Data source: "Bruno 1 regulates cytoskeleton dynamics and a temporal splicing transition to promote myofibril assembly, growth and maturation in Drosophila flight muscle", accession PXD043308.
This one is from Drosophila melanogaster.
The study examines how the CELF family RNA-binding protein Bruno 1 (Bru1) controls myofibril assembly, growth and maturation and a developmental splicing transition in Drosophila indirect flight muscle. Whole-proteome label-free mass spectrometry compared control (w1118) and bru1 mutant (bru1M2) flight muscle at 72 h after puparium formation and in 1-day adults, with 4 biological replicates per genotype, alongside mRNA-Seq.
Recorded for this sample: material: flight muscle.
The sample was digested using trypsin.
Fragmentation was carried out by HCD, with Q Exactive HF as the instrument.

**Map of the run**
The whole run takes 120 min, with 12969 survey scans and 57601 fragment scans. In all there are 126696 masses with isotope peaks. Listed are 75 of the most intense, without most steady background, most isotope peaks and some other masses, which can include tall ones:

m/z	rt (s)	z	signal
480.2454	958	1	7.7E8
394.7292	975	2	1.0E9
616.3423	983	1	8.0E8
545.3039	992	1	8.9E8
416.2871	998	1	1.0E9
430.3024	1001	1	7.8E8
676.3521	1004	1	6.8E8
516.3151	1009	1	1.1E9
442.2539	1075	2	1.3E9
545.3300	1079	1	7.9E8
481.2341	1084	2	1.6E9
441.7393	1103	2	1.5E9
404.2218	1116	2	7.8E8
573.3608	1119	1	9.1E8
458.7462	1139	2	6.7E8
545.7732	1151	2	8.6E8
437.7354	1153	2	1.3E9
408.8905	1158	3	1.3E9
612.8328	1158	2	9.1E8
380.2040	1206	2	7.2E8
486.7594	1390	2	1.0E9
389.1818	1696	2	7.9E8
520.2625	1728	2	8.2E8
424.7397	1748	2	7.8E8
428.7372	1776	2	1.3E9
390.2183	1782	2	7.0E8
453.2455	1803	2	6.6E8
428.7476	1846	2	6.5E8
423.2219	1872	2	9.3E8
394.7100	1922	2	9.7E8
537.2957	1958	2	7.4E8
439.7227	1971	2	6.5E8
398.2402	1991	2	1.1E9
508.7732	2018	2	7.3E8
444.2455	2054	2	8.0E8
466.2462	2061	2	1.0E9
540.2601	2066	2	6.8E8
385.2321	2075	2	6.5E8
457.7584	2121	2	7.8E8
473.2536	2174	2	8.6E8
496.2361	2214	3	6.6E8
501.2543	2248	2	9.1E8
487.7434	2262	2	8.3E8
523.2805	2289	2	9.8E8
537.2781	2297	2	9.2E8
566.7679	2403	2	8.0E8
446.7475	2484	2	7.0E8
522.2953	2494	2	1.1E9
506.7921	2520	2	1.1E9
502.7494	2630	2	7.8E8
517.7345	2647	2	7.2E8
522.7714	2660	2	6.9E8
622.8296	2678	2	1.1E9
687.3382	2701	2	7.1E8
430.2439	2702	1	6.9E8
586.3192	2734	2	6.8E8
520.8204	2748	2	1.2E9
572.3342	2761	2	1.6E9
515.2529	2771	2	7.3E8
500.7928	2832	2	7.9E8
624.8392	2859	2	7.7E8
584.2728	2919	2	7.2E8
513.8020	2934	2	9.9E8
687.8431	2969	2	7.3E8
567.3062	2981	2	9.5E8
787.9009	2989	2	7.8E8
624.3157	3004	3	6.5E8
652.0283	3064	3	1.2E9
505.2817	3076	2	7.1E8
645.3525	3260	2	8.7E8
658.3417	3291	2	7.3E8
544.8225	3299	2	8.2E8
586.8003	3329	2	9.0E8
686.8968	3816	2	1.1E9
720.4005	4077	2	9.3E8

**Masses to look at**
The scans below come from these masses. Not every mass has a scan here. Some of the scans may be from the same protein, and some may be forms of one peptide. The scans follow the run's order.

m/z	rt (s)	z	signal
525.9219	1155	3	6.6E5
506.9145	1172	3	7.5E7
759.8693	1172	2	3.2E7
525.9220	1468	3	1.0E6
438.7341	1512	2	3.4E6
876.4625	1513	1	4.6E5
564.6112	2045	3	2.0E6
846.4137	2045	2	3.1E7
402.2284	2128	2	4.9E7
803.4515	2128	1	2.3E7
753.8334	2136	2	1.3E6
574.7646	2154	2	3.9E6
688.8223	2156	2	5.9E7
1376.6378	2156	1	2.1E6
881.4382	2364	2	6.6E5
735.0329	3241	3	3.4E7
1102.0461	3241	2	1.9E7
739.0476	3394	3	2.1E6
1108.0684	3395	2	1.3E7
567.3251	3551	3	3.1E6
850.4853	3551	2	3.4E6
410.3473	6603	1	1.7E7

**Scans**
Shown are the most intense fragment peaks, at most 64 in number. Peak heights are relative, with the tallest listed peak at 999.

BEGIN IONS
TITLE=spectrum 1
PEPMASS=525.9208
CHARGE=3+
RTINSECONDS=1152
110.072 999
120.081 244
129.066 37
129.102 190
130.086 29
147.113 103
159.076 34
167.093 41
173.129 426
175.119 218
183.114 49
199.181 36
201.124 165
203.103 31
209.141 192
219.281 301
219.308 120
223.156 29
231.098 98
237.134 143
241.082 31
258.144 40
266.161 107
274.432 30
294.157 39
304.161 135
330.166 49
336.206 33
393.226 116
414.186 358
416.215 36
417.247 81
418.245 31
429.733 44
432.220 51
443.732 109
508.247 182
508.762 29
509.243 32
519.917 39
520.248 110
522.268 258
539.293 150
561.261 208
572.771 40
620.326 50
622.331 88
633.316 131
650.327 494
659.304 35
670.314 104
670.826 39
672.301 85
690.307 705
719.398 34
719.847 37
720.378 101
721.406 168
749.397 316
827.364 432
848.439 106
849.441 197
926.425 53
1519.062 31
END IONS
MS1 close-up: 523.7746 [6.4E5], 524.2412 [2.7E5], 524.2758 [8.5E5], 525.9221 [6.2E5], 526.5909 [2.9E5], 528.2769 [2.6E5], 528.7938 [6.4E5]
ID: HVVE(cam)QVHEEQER
P(correct): 70%
Not ruled out: something unlisted, 30%
Peak labels: imm. H = 110.072 | y1+ = 175.119 | a2+ = 209.141 | b2+ = 237.134 | y2+ = 304.161 | b3+ = 336.206 | y6++ = 414.186 | y3+ = 432.220 | b7++ = 443.732 | b8++ = 508.247 | prec-H2O+++ = 519.917 | prec-NH3+++ = 520.248 | b4+ = 522.268 | y4+ = 561.261 | b9++ = 572.771 | a5+ = 622.331 | b5+ = 650.327 | y10++ = 670.314 | y5-H2O+ = 672.301 | y5+ = 690.307 | y11++ = 719.847 | b6+ = 749.397 | y6+ = 827.364 | y7+ = 926.425

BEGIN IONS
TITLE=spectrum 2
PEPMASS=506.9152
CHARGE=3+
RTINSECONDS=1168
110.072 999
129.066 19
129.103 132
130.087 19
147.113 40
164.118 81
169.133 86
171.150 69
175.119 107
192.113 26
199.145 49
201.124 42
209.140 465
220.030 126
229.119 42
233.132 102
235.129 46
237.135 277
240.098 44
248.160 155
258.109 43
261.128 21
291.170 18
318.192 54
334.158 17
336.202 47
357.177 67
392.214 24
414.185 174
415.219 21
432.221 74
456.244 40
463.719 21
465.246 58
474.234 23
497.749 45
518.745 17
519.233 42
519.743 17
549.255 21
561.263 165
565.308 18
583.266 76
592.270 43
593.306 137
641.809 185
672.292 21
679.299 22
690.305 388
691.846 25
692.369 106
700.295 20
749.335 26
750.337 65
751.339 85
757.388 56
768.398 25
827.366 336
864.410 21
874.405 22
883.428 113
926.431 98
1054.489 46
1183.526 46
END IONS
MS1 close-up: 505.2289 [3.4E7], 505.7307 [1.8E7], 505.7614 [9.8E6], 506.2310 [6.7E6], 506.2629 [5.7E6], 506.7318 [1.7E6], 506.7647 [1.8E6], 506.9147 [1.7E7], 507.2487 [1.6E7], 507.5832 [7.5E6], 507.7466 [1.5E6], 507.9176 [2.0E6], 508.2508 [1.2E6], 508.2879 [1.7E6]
ID: HVVEQVHEEQER
P(correct): 99%
Not ruled out: none found
Peak labels: imm. H = 110.072 | int VV-CO = 171.150 | y1+ = 175.119 | int VV = 199.145 | int VE-CO = 201.124 | a2+ = 209.140 | int VE = 229.119 | b2+ = 237.135 | int EQ-H2O = 240.098 | int EQ = 258.109 | b3-H2O+ = 318.192 | b3+ = 336.202 | int VEQ = 357.177 | y6++ = 414.185 | b7++ = 415.219 | y3+ = 432.221 | int VVEQ = 456.244 | y7++ = 463.719 | b4+ = 465.246 | y8-H2O++ = 518.745 | y8-NH3++ = 519.233 | y4+ = 561.263 | a5+ = 565.308 | y9-H2O++ = 583.266 | y9++ = 592.270 | b5+ = 593.306 | y10++ = 641.809 | y5-H2O+ = 672.292 | y5+ = 690.305 | b6+ = 692.369 | y6+ = 827.366 | y7+ = 926.431 | y8+ = 1054.489 | y9+ = 1183.526

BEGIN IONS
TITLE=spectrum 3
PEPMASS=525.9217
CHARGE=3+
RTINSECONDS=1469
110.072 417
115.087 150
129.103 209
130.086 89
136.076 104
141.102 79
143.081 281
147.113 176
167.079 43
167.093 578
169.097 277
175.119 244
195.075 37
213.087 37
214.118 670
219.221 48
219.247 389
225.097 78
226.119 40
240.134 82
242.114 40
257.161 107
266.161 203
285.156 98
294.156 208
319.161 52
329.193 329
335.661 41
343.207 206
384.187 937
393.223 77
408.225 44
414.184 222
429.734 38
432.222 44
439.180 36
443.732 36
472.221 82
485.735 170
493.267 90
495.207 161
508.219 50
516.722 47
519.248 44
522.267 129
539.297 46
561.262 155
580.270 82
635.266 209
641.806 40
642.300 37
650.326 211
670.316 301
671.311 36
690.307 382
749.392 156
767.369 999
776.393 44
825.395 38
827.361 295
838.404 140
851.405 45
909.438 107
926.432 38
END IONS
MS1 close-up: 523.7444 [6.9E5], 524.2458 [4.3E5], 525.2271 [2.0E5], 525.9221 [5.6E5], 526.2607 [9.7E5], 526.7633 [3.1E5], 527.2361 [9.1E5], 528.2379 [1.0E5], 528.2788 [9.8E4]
Compared with scan 2, this peptide measures about 57.02 Da heavier. Shared peaks include that scan's y1+, y3+, y4+, y5+, y6+, y6++, y7+ and y10++. Moved by the same mass: that scan's b2+ to 294.156, b3+ to 393.223, b4+ to 522.267, b5+ to 650.326, b6+ to 749.392.
ID: H(cam)VVEQVHEEQER
P(correct): 70%
Not ruled out: something unlisted, 30%
Peak labels: imm. H = 110.072 | a1+ = 167.093 | y1+ = 175.119 | a2+ = 266.161 | b2+ = 294.156 | b3+ = 393.223 | y6++ = 414.184 | y3+ = 432.222 | b7++ = 443.732 | b4+ = 522.267 | y4+ = 561.262 | y10++ = 641.806 | b5+ = 650.326 | y5+ = 690.307 | b6+ = 749.392 | y6+ = 827.361 | y7+ = 926.432

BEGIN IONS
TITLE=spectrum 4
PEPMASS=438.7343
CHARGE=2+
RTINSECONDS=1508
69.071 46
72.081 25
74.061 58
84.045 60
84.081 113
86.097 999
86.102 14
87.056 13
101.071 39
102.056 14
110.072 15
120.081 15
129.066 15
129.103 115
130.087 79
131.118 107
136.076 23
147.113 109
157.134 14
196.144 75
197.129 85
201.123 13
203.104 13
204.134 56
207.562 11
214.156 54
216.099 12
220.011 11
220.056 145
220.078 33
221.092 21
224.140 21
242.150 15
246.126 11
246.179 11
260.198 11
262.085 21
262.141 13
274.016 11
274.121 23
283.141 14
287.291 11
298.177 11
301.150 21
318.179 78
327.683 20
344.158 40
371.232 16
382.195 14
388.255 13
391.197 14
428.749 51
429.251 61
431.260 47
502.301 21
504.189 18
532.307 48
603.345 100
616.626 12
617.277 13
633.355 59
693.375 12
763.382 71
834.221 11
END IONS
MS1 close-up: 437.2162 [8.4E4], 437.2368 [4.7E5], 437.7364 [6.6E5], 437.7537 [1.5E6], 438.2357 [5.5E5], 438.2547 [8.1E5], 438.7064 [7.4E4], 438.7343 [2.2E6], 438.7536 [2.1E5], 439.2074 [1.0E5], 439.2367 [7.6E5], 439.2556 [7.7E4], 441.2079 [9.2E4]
ID: IC(cam)TNQLK
P(correct): 90%
Not ruled out: none found
Peak labels: imm. T = 74.061 | imm. Q-NH3 = 84.045 | imm. K-NH3 = 84.081 | imm. L/I = 86.097 | imm. N = 87.056 | imm. Q = 101.071 | y1-H2O+ = 129.103 | y1-NH3+ = 130.087 | y1+ = 147.113 | int TN = 216.099 | a2+ = 246.126 | y2+ = 260.198 | int C(cam)T = 262.085 | b2+ = 274.121 | int TNQ = 344.158 | y3-NH3+ = 371.232 | y6++ = 382.195 | y3+ = 388.255 | y4+ = 502.301 | int C(cam)TNQ = 504.189 | y5+ = 603.345 | b5+ = 617.277 | y6+ = 763.382
Probable co-eluting peptide: QLTTINGK (2+, m/z 437.75): y2+ = 204.134 | b2+ = 242.150 | y3+ = 318.179 | y4+ = 431.260 | y5+ = 532.307 | y6+ = 633.355

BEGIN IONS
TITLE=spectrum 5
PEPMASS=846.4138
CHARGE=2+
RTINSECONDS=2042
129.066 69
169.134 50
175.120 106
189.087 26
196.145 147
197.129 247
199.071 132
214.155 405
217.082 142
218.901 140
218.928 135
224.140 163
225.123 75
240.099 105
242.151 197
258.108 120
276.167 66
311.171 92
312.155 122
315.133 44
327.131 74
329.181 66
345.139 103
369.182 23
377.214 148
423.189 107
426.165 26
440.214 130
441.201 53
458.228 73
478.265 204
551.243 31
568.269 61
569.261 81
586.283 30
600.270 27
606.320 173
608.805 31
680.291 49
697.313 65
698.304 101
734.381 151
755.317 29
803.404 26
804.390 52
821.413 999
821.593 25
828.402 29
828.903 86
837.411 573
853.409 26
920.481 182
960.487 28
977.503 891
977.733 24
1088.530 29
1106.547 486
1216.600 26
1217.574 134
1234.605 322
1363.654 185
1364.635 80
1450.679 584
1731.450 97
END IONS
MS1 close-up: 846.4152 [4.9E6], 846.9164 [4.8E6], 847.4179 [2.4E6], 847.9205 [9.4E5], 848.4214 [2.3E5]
ID: QLSEQEGVSQQTTTR
P(correct): 99%
Not ruled out: none found
Peak labels: y1+ = 175.120 | int SE-CO = 189.087 | int SE-H2O = 199.071 | a2+ = 214.155 | int SE = 217.082 | b2-H2O+ = 224.140 | b2-NH3+ = 225.123 | int EQ-H2O = 240.099 | b2+ = 242.151 | int EQ = 258.108 | y2+ = 276.167 | b3-H2O+ = 311.171 | b3-NH3+ = 312.155 | int QEG = 315.133 | int SEQ-H2O = 327.131 | b3+ = 329.181 | int SEQ = 345.139 | y3+ = 377.214 | b4-H2O+ = 440.214 | b4-NH3+ = 441.201 | b4+ = 458.228 | y4+ = 478.265 | b5-H2O+ = 568.269 | b5-NH3+ = 569.261 | b5+ = 586.283 | y5+ = 606.320 | y11-H2O++ = 608.805 | b6-H2O+ = 697.313 | b6-NH3+ = 698.304 | y6+ = 734.381 | b7-NH3+ = 755.317 | y7-H2O+ = 803.404 | y7-NH3+ = 804.390 | y7+ = 821.413 | prec-H2O++ = 837.411 | b8-H2O+ = 853.409 | y8+ = 920.481 | y9+ = 977.503 | y10-H2O+ = 1088.530 | y10+ = 1106.547 | y11-H2O+ = 1216.600 | y11-NH3+ = 1217.574 | y11+ = 1234.605 | y12+ = 1363.654 | y13+ = 1450.679

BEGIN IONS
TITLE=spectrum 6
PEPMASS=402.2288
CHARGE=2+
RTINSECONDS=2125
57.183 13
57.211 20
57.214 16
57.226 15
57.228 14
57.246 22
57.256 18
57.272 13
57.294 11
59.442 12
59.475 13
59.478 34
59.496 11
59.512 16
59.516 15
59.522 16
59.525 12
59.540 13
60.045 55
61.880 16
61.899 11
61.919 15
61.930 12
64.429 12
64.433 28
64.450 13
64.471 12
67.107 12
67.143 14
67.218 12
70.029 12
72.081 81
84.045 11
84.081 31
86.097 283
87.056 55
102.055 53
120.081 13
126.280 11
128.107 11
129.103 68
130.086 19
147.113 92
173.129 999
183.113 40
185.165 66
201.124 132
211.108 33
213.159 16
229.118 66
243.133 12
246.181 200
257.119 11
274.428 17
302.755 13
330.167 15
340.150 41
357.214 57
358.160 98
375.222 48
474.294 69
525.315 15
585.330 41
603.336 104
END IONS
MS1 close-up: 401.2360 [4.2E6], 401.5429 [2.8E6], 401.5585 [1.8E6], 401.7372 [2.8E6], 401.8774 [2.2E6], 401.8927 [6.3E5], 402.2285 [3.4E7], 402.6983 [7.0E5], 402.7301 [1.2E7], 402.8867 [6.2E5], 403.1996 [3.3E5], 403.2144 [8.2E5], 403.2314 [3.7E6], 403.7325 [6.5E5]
ID: SLEVEVK
P(correct): 99%
Not ruled out: none found
Peak labels: a1+ = 60.045 | imm. V = 72.081 | imm. E-H2O = 84.045 | imm. K-NH3 = 84.081 | imm. L/I = 86.097 | imm. E = 102.055 | y1-H2O+ = 129.103 | y1-NH3+ = 130.086 | y1+ = 147.113 | a2+ = 173.129 | b2-H2O+ = 183.113 | b2+ = 201.124 | int EV-H2O = 211.108 | int EV = 229.118 | int LE = 243.133 | y2+ = 246.181 | b3+ = 330.167 | int EVE-H2O = 340.150 | y3-H2O+ = 357.214 | int EVE = 358.160 | y3+ = 375.222 | y4+ = 474.294 | y5-H2O+ = 585.330 | y5+ = 603.336

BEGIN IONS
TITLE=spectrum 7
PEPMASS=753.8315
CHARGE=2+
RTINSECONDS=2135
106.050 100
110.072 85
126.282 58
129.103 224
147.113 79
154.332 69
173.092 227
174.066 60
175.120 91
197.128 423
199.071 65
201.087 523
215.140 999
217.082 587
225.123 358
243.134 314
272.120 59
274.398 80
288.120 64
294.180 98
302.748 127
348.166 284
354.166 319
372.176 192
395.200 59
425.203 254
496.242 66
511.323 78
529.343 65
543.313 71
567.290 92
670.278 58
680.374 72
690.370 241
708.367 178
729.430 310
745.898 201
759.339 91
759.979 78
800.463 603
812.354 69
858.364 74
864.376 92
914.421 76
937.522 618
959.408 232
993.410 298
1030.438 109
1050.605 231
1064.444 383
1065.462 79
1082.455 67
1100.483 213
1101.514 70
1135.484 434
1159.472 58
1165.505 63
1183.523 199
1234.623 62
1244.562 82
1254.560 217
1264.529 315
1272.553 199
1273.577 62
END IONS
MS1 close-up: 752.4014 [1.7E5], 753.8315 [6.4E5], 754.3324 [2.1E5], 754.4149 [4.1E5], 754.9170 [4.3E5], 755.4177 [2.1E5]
ID: ELEAAEDRADTAES
P(correct): 99%
Not ruled out: none found
Peak labels: y1+ = 106.050 | int TA = 173.092 | int EA = 201.087 | a2+ = 215.140 | y2-H2O+ = 217.082 | b2-H2O+ = 225.123 | b2+ = 243.134 | y3-H2O+ = 288.120 | b3-H2O+ = 354.166 | b3+ = 372.176 | b4-H2O+ = 425.203 | b5-H2O+ = 496.242 | y8+ = 864.376 | b8+ = 914.421 | y9+ = 993.410 | y10+ = 1064.444 | b10+ = 1100.483 | y11+ = 1135.484 | b11-H2O+ = 1183.523 | b12-H2O+ = 1254.560 | y12+ = 1264.529 | b12+ = 1272.553

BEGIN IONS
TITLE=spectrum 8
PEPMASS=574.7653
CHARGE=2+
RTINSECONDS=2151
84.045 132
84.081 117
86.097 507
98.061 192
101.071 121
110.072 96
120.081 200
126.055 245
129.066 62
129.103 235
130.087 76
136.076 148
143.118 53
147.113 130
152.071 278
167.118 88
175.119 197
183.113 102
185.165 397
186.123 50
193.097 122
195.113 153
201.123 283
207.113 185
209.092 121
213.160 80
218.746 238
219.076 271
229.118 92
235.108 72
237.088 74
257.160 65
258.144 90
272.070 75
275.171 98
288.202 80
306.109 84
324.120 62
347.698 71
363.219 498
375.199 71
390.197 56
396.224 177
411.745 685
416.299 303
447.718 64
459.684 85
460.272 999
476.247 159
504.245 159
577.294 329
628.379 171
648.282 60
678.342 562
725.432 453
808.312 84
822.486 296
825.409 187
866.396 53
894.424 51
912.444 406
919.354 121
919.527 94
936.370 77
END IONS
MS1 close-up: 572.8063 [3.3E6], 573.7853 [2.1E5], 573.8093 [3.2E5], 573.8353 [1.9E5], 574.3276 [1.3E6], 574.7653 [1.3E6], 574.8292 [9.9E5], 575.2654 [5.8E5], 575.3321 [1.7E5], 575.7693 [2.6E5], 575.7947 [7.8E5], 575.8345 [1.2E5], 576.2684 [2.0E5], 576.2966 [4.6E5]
ID: LVQC(cam)EEDQK
P(correct): 95%
Not ruled out: none found
Peak labels: imm. E-H2O = 84.045 | imm. K-NH3 = 84.081 | imm. L/I = 86.097 | imm. Q = 101.071 | y1-H2O+ = 129.103 | y1-NH3+ = 130.087 | y1+ = 147.113 | a2+ = 185.165 | b2+ = 213.160 | y2-H2O+ = 257.160 | y2-NH3+ = 258.144 | y2+ = 275.171 | y3+ = 390.197 | y7-H2O++ = 459.684 | y5+ = 648.282 | y6+ = 808.312 | y7+ = 936.370

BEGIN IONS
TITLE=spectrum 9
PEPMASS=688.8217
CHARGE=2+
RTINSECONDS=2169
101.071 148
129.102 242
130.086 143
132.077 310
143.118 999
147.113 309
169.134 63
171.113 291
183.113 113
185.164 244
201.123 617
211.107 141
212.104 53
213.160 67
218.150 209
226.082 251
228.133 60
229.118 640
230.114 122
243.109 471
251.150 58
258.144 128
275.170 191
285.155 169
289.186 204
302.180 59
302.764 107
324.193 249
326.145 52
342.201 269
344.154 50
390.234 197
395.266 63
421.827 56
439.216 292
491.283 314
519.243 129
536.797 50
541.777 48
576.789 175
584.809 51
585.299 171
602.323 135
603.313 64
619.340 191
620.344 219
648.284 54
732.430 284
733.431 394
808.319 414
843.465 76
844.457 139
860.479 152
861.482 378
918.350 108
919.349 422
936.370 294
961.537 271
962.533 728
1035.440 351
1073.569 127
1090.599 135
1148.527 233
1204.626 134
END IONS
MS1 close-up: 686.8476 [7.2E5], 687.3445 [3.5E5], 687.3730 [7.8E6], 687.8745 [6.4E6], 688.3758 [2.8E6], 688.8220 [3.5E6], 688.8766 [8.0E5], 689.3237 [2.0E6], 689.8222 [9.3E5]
Relative to scan 8, the neutral mass is about 228.11 Da heavier. Recurring here: scan 8's y1+, y2+, y5+, y6+ and y7+.
ID: EVLVQC(cam)EEDQK
P(correct): 99%
Not ruled out: none found
Peak labels: imm. Q = 101.071 | y1-H2O+ = 129.102 | y1-NH3+ = 130.086 | y1+ = 147.113 | a2+ = 201.123 | b2-H2O+ = 211.107 | b2+ = 229.118 | y2-NH3+ = 258.144 | y2+ = 275.170 | b3-H2O+ = 324.193 | b3+ = 342.201 | y4+ = 519.243 | y5+ = 648.284 | y6+ = 808.319 | y7-H2O+ = 918.350 | y7-NH3+ = 919.349 | y7+ = 936.370 | y8+ = 1035.440 | y9+ = 1148.527

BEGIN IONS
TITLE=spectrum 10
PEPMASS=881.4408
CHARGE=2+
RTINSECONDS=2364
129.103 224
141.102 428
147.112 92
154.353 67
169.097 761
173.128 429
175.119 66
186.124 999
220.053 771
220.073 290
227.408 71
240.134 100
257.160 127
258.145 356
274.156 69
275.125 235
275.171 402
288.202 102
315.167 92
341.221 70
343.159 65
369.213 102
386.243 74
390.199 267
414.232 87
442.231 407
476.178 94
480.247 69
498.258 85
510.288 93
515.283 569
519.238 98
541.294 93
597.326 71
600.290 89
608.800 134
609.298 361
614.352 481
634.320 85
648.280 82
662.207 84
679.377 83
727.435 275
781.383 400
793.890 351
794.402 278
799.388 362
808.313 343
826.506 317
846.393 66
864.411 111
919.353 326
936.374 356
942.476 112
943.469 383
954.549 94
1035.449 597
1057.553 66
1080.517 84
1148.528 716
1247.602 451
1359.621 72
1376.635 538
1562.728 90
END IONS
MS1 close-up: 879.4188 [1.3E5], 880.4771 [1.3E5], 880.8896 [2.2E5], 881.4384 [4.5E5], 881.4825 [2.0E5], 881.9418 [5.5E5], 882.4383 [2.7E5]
ID: (cam)-TVKEVLVQC(cam)EEDQK
P(correct): 40%
Not ruled out: TVK(cam)EVLVQC(cam)EEDQK, 35%; something unlisted, 25%
Peak labels, assuming the first: y1-H2O+ = 129.103 | y1+ = 147.112 | b2-H2O+ = 240.134 | y2-H2O+ = 257.160 | b2+ = 258.145 | y2+ = 275.171 | int LVQ = 341.221 | b3-NH3+ = 369.213 | b3+ = 386.243 | y3+ = 390.199 | b4-NH3+ = 498.258 | b4+ = 515.283 | y4+ = 519.238 | b5-NH3+ = 597.326 | b5+ = 614.352 | y5+ = 648.280 | b6+ = 727.435 | y13-NH3++ = 793.890 | b13-H2O++ = 799.388 | y6+ = 808.313 | b7+ = 826.506 | y7-NH3+ = 919.353 | y7+ = 936.374 | b8+ = 954.549 | y8+ = 1035.449 | y9+ = 1148.528 | y10+ = 1247.602 | y11-NH3+ = 1359.621 | y11+ = 1376.635

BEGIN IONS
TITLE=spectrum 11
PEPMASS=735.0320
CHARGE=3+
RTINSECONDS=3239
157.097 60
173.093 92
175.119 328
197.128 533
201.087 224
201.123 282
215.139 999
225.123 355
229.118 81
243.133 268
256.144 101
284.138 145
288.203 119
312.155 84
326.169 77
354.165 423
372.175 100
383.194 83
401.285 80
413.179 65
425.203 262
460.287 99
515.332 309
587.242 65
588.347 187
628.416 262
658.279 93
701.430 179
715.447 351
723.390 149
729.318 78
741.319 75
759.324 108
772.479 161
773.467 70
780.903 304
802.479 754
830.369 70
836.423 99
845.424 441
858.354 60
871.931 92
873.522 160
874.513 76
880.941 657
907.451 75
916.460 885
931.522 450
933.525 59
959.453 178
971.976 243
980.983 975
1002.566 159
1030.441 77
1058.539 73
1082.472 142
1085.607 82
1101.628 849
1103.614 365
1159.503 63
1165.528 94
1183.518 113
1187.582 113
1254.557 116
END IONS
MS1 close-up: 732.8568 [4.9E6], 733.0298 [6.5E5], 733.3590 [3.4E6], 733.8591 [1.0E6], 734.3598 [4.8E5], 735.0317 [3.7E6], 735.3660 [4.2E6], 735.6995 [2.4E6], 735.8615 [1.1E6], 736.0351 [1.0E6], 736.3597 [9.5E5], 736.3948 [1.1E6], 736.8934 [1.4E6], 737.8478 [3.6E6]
Against scan 7, the neutral mass is about 696.43 Da heavier. Recurring here: that scan's b2+ and b3+. Moved by the same mass: scan 7's y1+ to 802.479 (y7+ here).
ID: ELEAAEDRADTAESSLNIIR
P(correct): 99%
Not ruled out: none found
Peak labels: int TA = 173.093 | y1+ = 175.119 | int EA = 201.087 | int SL = 201.123 | a2+ = 215.139 | b2-H2O+ = 225.123 | b2+ = 243.133 | y2+ = 288.203 | b3-H2O+ = 354.165 | b3+ = 372.175 | y3+ = 401.285 | b4-H2O+ = 425.203 | y4+ = 515.332 | y5+ = 628.416 | y6+ = 715.447 | y13++ = 723.390 | y14++ = 780.903 | y7+ = 802.479 | y15-H2O++ = 836.423 | y15++ = 845.424 | y16-H2O++ = 871.931 | y16++ = 880.941 | y17-H2O++ = 907.451 | y17++ = 916.460 | y8+ = 931.522 | y18-H2O++ = 971.976 | y18++ = 980.983 | y9+ = 1002.566 | b10-H2O+ = 1082.472 | y10-H2O+ = 1085.607 | y10+ = 1103.614 | b11-H2O+ = 1183.518 | b12-H2O+ = 1254.557

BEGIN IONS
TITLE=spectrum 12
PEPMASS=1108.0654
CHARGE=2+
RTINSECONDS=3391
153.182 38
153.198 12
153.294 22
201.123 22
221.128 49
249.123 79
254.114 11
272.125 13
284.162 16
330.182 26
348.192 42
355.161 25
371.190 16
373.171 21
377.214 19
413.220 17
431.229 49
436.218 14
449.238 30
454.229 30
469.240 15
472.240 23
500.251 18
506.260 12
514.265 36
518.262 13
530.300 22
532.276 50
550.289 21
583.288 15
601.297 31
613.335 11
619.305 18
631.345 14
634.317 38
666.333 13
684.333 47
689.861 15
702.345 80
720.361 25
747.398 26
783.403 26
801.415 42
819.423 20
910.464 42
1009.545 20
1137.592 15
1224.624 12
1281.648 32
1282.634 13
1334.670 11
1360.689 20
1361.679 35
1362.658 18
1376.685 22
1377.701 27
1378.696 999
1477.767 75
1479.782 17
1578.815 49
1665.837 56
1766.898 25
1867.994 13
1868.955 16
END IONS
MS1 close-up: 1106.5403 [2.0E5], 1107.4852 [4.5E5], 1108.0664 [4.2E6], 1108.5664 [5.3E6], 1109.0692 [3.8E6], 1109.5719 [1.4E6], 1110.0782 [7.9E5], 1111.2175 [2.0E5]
ID: TFVTTSTVPGSQVYIQETTR
P(correct): 99%
Not ruled out: none found
Peak labels: int VT = 201.123 | a2+ = 221.128 | b2+ = 249.123 | b3-H2O+ = 330.182 | b3+ = 348.192 | y3+ = 377.214 | b4-H2O+ = 431.229 | b4+ = 449.238 | int PGSQV = 469.240 | int IQET = 472.240 | y4+ = 506.260 | b5-H2O+ = 532.276 | b5+ = 550.289 | b6-H2O+ = 619.305 | y5+ = 634.317 | y12++ = 689.861 | b7-H2O+ = 720.361 | y6+ = 747.398 | b8-H2O+ = 819.423 | y7+ = 910.464 | y8+ = 1009.545 | y9+ = 1137.592 | y10+ = 1224.624 | y11+ = 1281.648 | y12-H2O+ = 1360.689 | y12-NH3+ = 1361.679 | y12+ = 1378.696 | y13+ = 1477.767 | y14+ = 1578.815 | y15+ = 1665.837 | y16+ = 1766.898

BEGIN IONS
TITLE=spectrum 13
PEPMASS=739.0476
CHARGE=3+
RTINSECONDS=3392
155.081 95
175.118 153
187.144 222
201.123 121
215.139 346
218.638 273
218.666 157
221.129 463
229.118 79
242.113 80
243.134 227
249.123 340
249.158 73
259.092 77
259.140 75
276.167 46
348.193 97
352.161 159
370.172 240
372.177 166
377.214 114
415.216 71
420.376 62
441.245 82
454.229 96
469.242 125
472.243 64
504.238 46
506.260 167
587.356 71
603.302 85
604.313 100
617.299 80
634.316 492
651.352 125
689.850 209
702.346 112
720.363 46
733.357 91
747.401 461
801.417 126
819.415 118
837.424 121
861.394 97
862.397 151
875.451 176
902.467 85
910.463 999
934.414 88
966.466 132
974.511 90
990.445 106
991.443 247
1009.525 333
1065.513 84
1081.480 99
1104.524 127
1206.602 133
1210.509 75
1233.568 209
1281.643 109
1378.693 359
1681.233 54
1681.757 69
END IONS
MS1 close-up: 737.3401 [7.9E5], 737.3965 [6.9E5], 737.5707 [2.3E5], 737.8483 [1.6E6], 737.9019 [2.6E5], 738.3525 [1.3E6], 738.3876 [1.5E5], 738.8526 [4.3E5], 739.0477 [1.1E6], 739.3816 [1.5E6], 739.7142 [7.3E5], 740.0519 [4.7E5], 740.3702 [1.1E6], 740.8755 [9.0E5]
The same neutral mass as scan 12, in a different charge state and at about the same time. Recurring here: scan 12's y4+, y5+, y6+, y7+, y8+, y11+, y12+ and y12++.
ID: TFVTTSTVPGSQVYIQETTR
P(correct): 99%
Not ruled out: none found
Peak labels: int PG = 155.081 | y1+ = 175.118 | int VT = 201.123 | a2+ = 221.129 | int PGS = 242.113 | b2+ = 249.123 | y2-NH3+ = 259.140 | y2+ = 276.167 | b3+ = 348.193 | int PGSQ = 370.172 | y3+ = 377.214 | int PGSQV = 469.242 | int IQET = 472.243 | y4+ = 506.260 | y5+ = 634.316 | y12++ = 689.850 | b7-H2O+ = 720.363 | y6+ = 747.401 | b8-H2O+ = 819.415 | b8+ = 837.424 | y7+ = 910.463 | y8+ = 1009.525 | b12+ = 1206.602 | y11+ = 1281.643 | y12+ = 1378.693

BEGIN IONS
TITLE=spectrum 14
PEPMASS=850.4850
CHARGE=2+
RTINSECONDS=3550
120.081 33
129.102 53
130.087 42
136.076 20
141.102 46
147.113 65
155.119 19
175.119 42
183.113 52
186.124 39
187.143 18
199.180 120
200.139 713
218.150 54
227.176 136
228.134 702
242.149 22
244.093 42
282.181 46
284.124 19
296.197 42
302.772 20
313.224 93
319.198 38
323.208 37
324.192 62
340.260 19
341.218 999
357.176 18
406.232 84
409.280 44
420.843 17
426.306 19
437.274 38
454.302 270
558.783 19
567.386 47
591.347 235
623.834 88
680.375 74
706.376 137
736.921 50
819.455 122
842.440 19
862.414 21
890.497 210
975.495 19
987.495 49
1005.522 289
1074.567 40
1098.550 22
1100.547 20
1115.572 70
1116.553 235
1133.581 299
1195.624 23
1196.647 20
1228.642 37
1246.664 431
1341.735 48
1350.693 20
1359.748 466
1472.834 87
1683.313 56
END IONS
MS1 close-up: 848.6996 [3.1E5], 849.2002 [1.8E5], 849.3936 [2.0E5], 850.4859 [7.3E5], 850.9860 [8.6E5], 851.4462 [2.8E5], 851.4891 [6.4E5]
ID: NLILLQDALDK(cam)STAK
P(correct): 90%
Not ruled out: none found
Peak labels: y1-H2O+ = 129.102 | y1-NH3+ = 130.087 | y1+ = 147.113 | int LI-CO = 199.180 | a2+ = 200.139 | y2+ = 218.150 | int LI = 227.176 | b2+ = 228.134 | int LQ = 242.149 | int QD = 244.093 | a3+ = 313.224 | y3+ = 319.198 | b3-H2O+ = 323.208 | b3-NH3+ = 324.192 | int LIL = 340.260 | b3+ = 341.218 | int LQD = 357.176 | y4+ = 406.232 | a4+ = 426.306 | b4-NH3+ = 437.274 | b4+ = 454.302 | y10-NH3++ = 558.783 | b5+ = 567.386 | y5+ = 591.347 | y11++ = 623.834 | y12++ = 680.375 | y6+ = 706.376 | y13++ = 736.921 | y7+ = 819.455 | y8+ = 890.497 | y9+ = 1005.522 | y10-H2O+ = 1115.572 | y10-NH3+ = 1116.553 | y10+ = 1133.581 | y11+ = 1246.664 | y12-H2O+ = 1341.735 | y12+ = 1359.748 | y13+ = 1472.834

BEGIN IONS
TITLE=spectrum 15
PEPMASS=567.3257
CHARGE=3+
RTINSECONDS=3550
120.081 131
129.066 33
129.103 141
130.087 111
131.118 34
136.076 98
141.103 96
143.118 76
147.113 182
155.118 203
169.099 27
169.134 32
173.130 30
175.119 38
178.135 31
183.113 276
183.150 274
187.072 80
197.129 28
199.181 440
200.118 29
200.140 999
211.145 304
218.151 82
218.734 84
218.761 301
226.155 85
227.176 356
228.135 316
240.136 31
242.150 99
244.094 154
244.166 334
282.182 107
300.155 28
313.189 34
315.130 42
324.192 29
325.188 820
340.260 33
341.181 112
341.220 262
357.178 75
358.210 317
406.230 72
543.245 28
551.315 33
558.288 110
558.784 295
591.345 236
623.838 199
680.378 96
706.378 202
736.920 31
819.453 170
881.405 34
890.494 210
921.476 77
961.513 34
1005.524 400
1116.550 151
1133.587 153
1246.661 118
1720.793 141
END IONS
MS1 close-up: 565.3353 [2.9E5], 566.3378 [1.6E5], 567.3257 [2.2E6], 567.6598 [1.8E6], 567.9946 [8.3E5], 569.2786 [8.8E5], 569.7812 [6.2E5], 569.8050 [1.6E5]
The same neutral mass as scan 14, in a different charge state and at about the same time. Shared peaks include that scan's y7+, y8+, y9+, y10+, y11+, y11++, y12++ and y13++.
ID: NLILLQDALDK(cam)STAK
P(correct): 90%
Not ruled out: none found
Peak labels: y1-H2O+ = 129.103 | y1-NH3+ = 130.087 | y1+ = 147.113 | int DA = 187.072 | int LI-CO = 199.181 | a2+ = 200.140 | y2+ = 218.151 | int LI = 227.176 | b2+ = 228.135 | int LQ = 242.150 | int QD = 244.094 | int DAL = 300.155 | int QDA = 315.130 | b3-NH3+ = 324.192 | int LIL = 340.260 | b3+ = 341.220 | int LQD = 357.178 | y4+ = 406.230 | y10-H2O++ = 558.288 | y10-NH3++ = 558.784 | y5+ = 591.345 | y11++ = 623.838 | y12++ = 680.378 | y6+ = 706.378 | y13++ = 736.920 | y7+ = 819.453 | y8+ = 890.494 | y9+ = 1005.524 | y10-NH3+ = 1116.550 | y10+ = 1133.587 | y11+ = 1246.661

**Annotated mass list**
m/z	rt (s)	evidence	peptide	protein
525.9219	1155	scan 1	HVVE(cam)QVHEEQER (uncertain)	Prm, if the peptide is right
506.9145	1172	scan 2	HVVEQVHEEQER	Prm
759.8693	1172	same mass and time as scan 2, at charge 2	HVVEQVHEEQER	Prm
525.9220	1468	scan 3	H(cam)VVEQVHEEQER (uncertain)	Prm, if the peptide is right
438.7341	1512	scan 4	IC(cam)TNQLK	-
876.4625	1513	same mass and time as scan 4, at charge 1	IC(cam)TNQLK	-
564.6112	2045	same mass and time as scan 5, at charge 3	QLSEQEGVSQQTTTR	Prm
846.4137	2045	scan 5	QLSEQEGVSQQTTTR	Prm
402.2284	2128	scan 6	SLEVEVK	Prm
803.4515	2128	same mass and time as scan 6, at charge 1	SLEVEVK	Prm
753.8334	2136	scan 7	ELEAAEDRADTAES	Prm
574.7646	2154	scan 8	LVQC(cam)EEDQK	Prm
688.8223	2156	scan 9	EVLVQC(cam)EEDQK	Prm
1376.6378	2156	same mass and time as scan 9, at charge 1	EVLVQC(cam)EEDQK	Prm
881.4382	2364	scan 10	(cam)-TVKEVLVQC(cam)EEDQK (only a guess)	Prm, if the peptide is right
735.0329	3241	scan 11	ELEAAEDRADTAESSLNIIR	Prm
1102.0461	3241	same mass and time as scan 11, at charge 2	ELEAAEDRADTAESSLNIIR	Prm
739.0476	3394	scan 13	TFVTTSTVPGSQVYIQETTR	Prm
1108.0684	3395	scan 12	TFVTTSTVPGSQVYIQETTR	Prm
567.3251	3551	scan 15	NLILLQDALDK(cam)STAK	Prm
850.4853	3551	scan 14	NLILLQDALDK(cam)STAK	Prm
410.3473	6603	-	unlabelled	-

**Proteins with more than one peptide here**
- Scans 2, 5, 6, 7, 8, 9, 11, 12, 13, 14 and 15: 9 peptides of Paramyosin, long form (Prm, P35415). These scans cover residues 694-705, 715-721, 779-804, 811-825, 832-851 and 856-875 of its 879 residues. Scans 1, 3 and 10 may belong here too.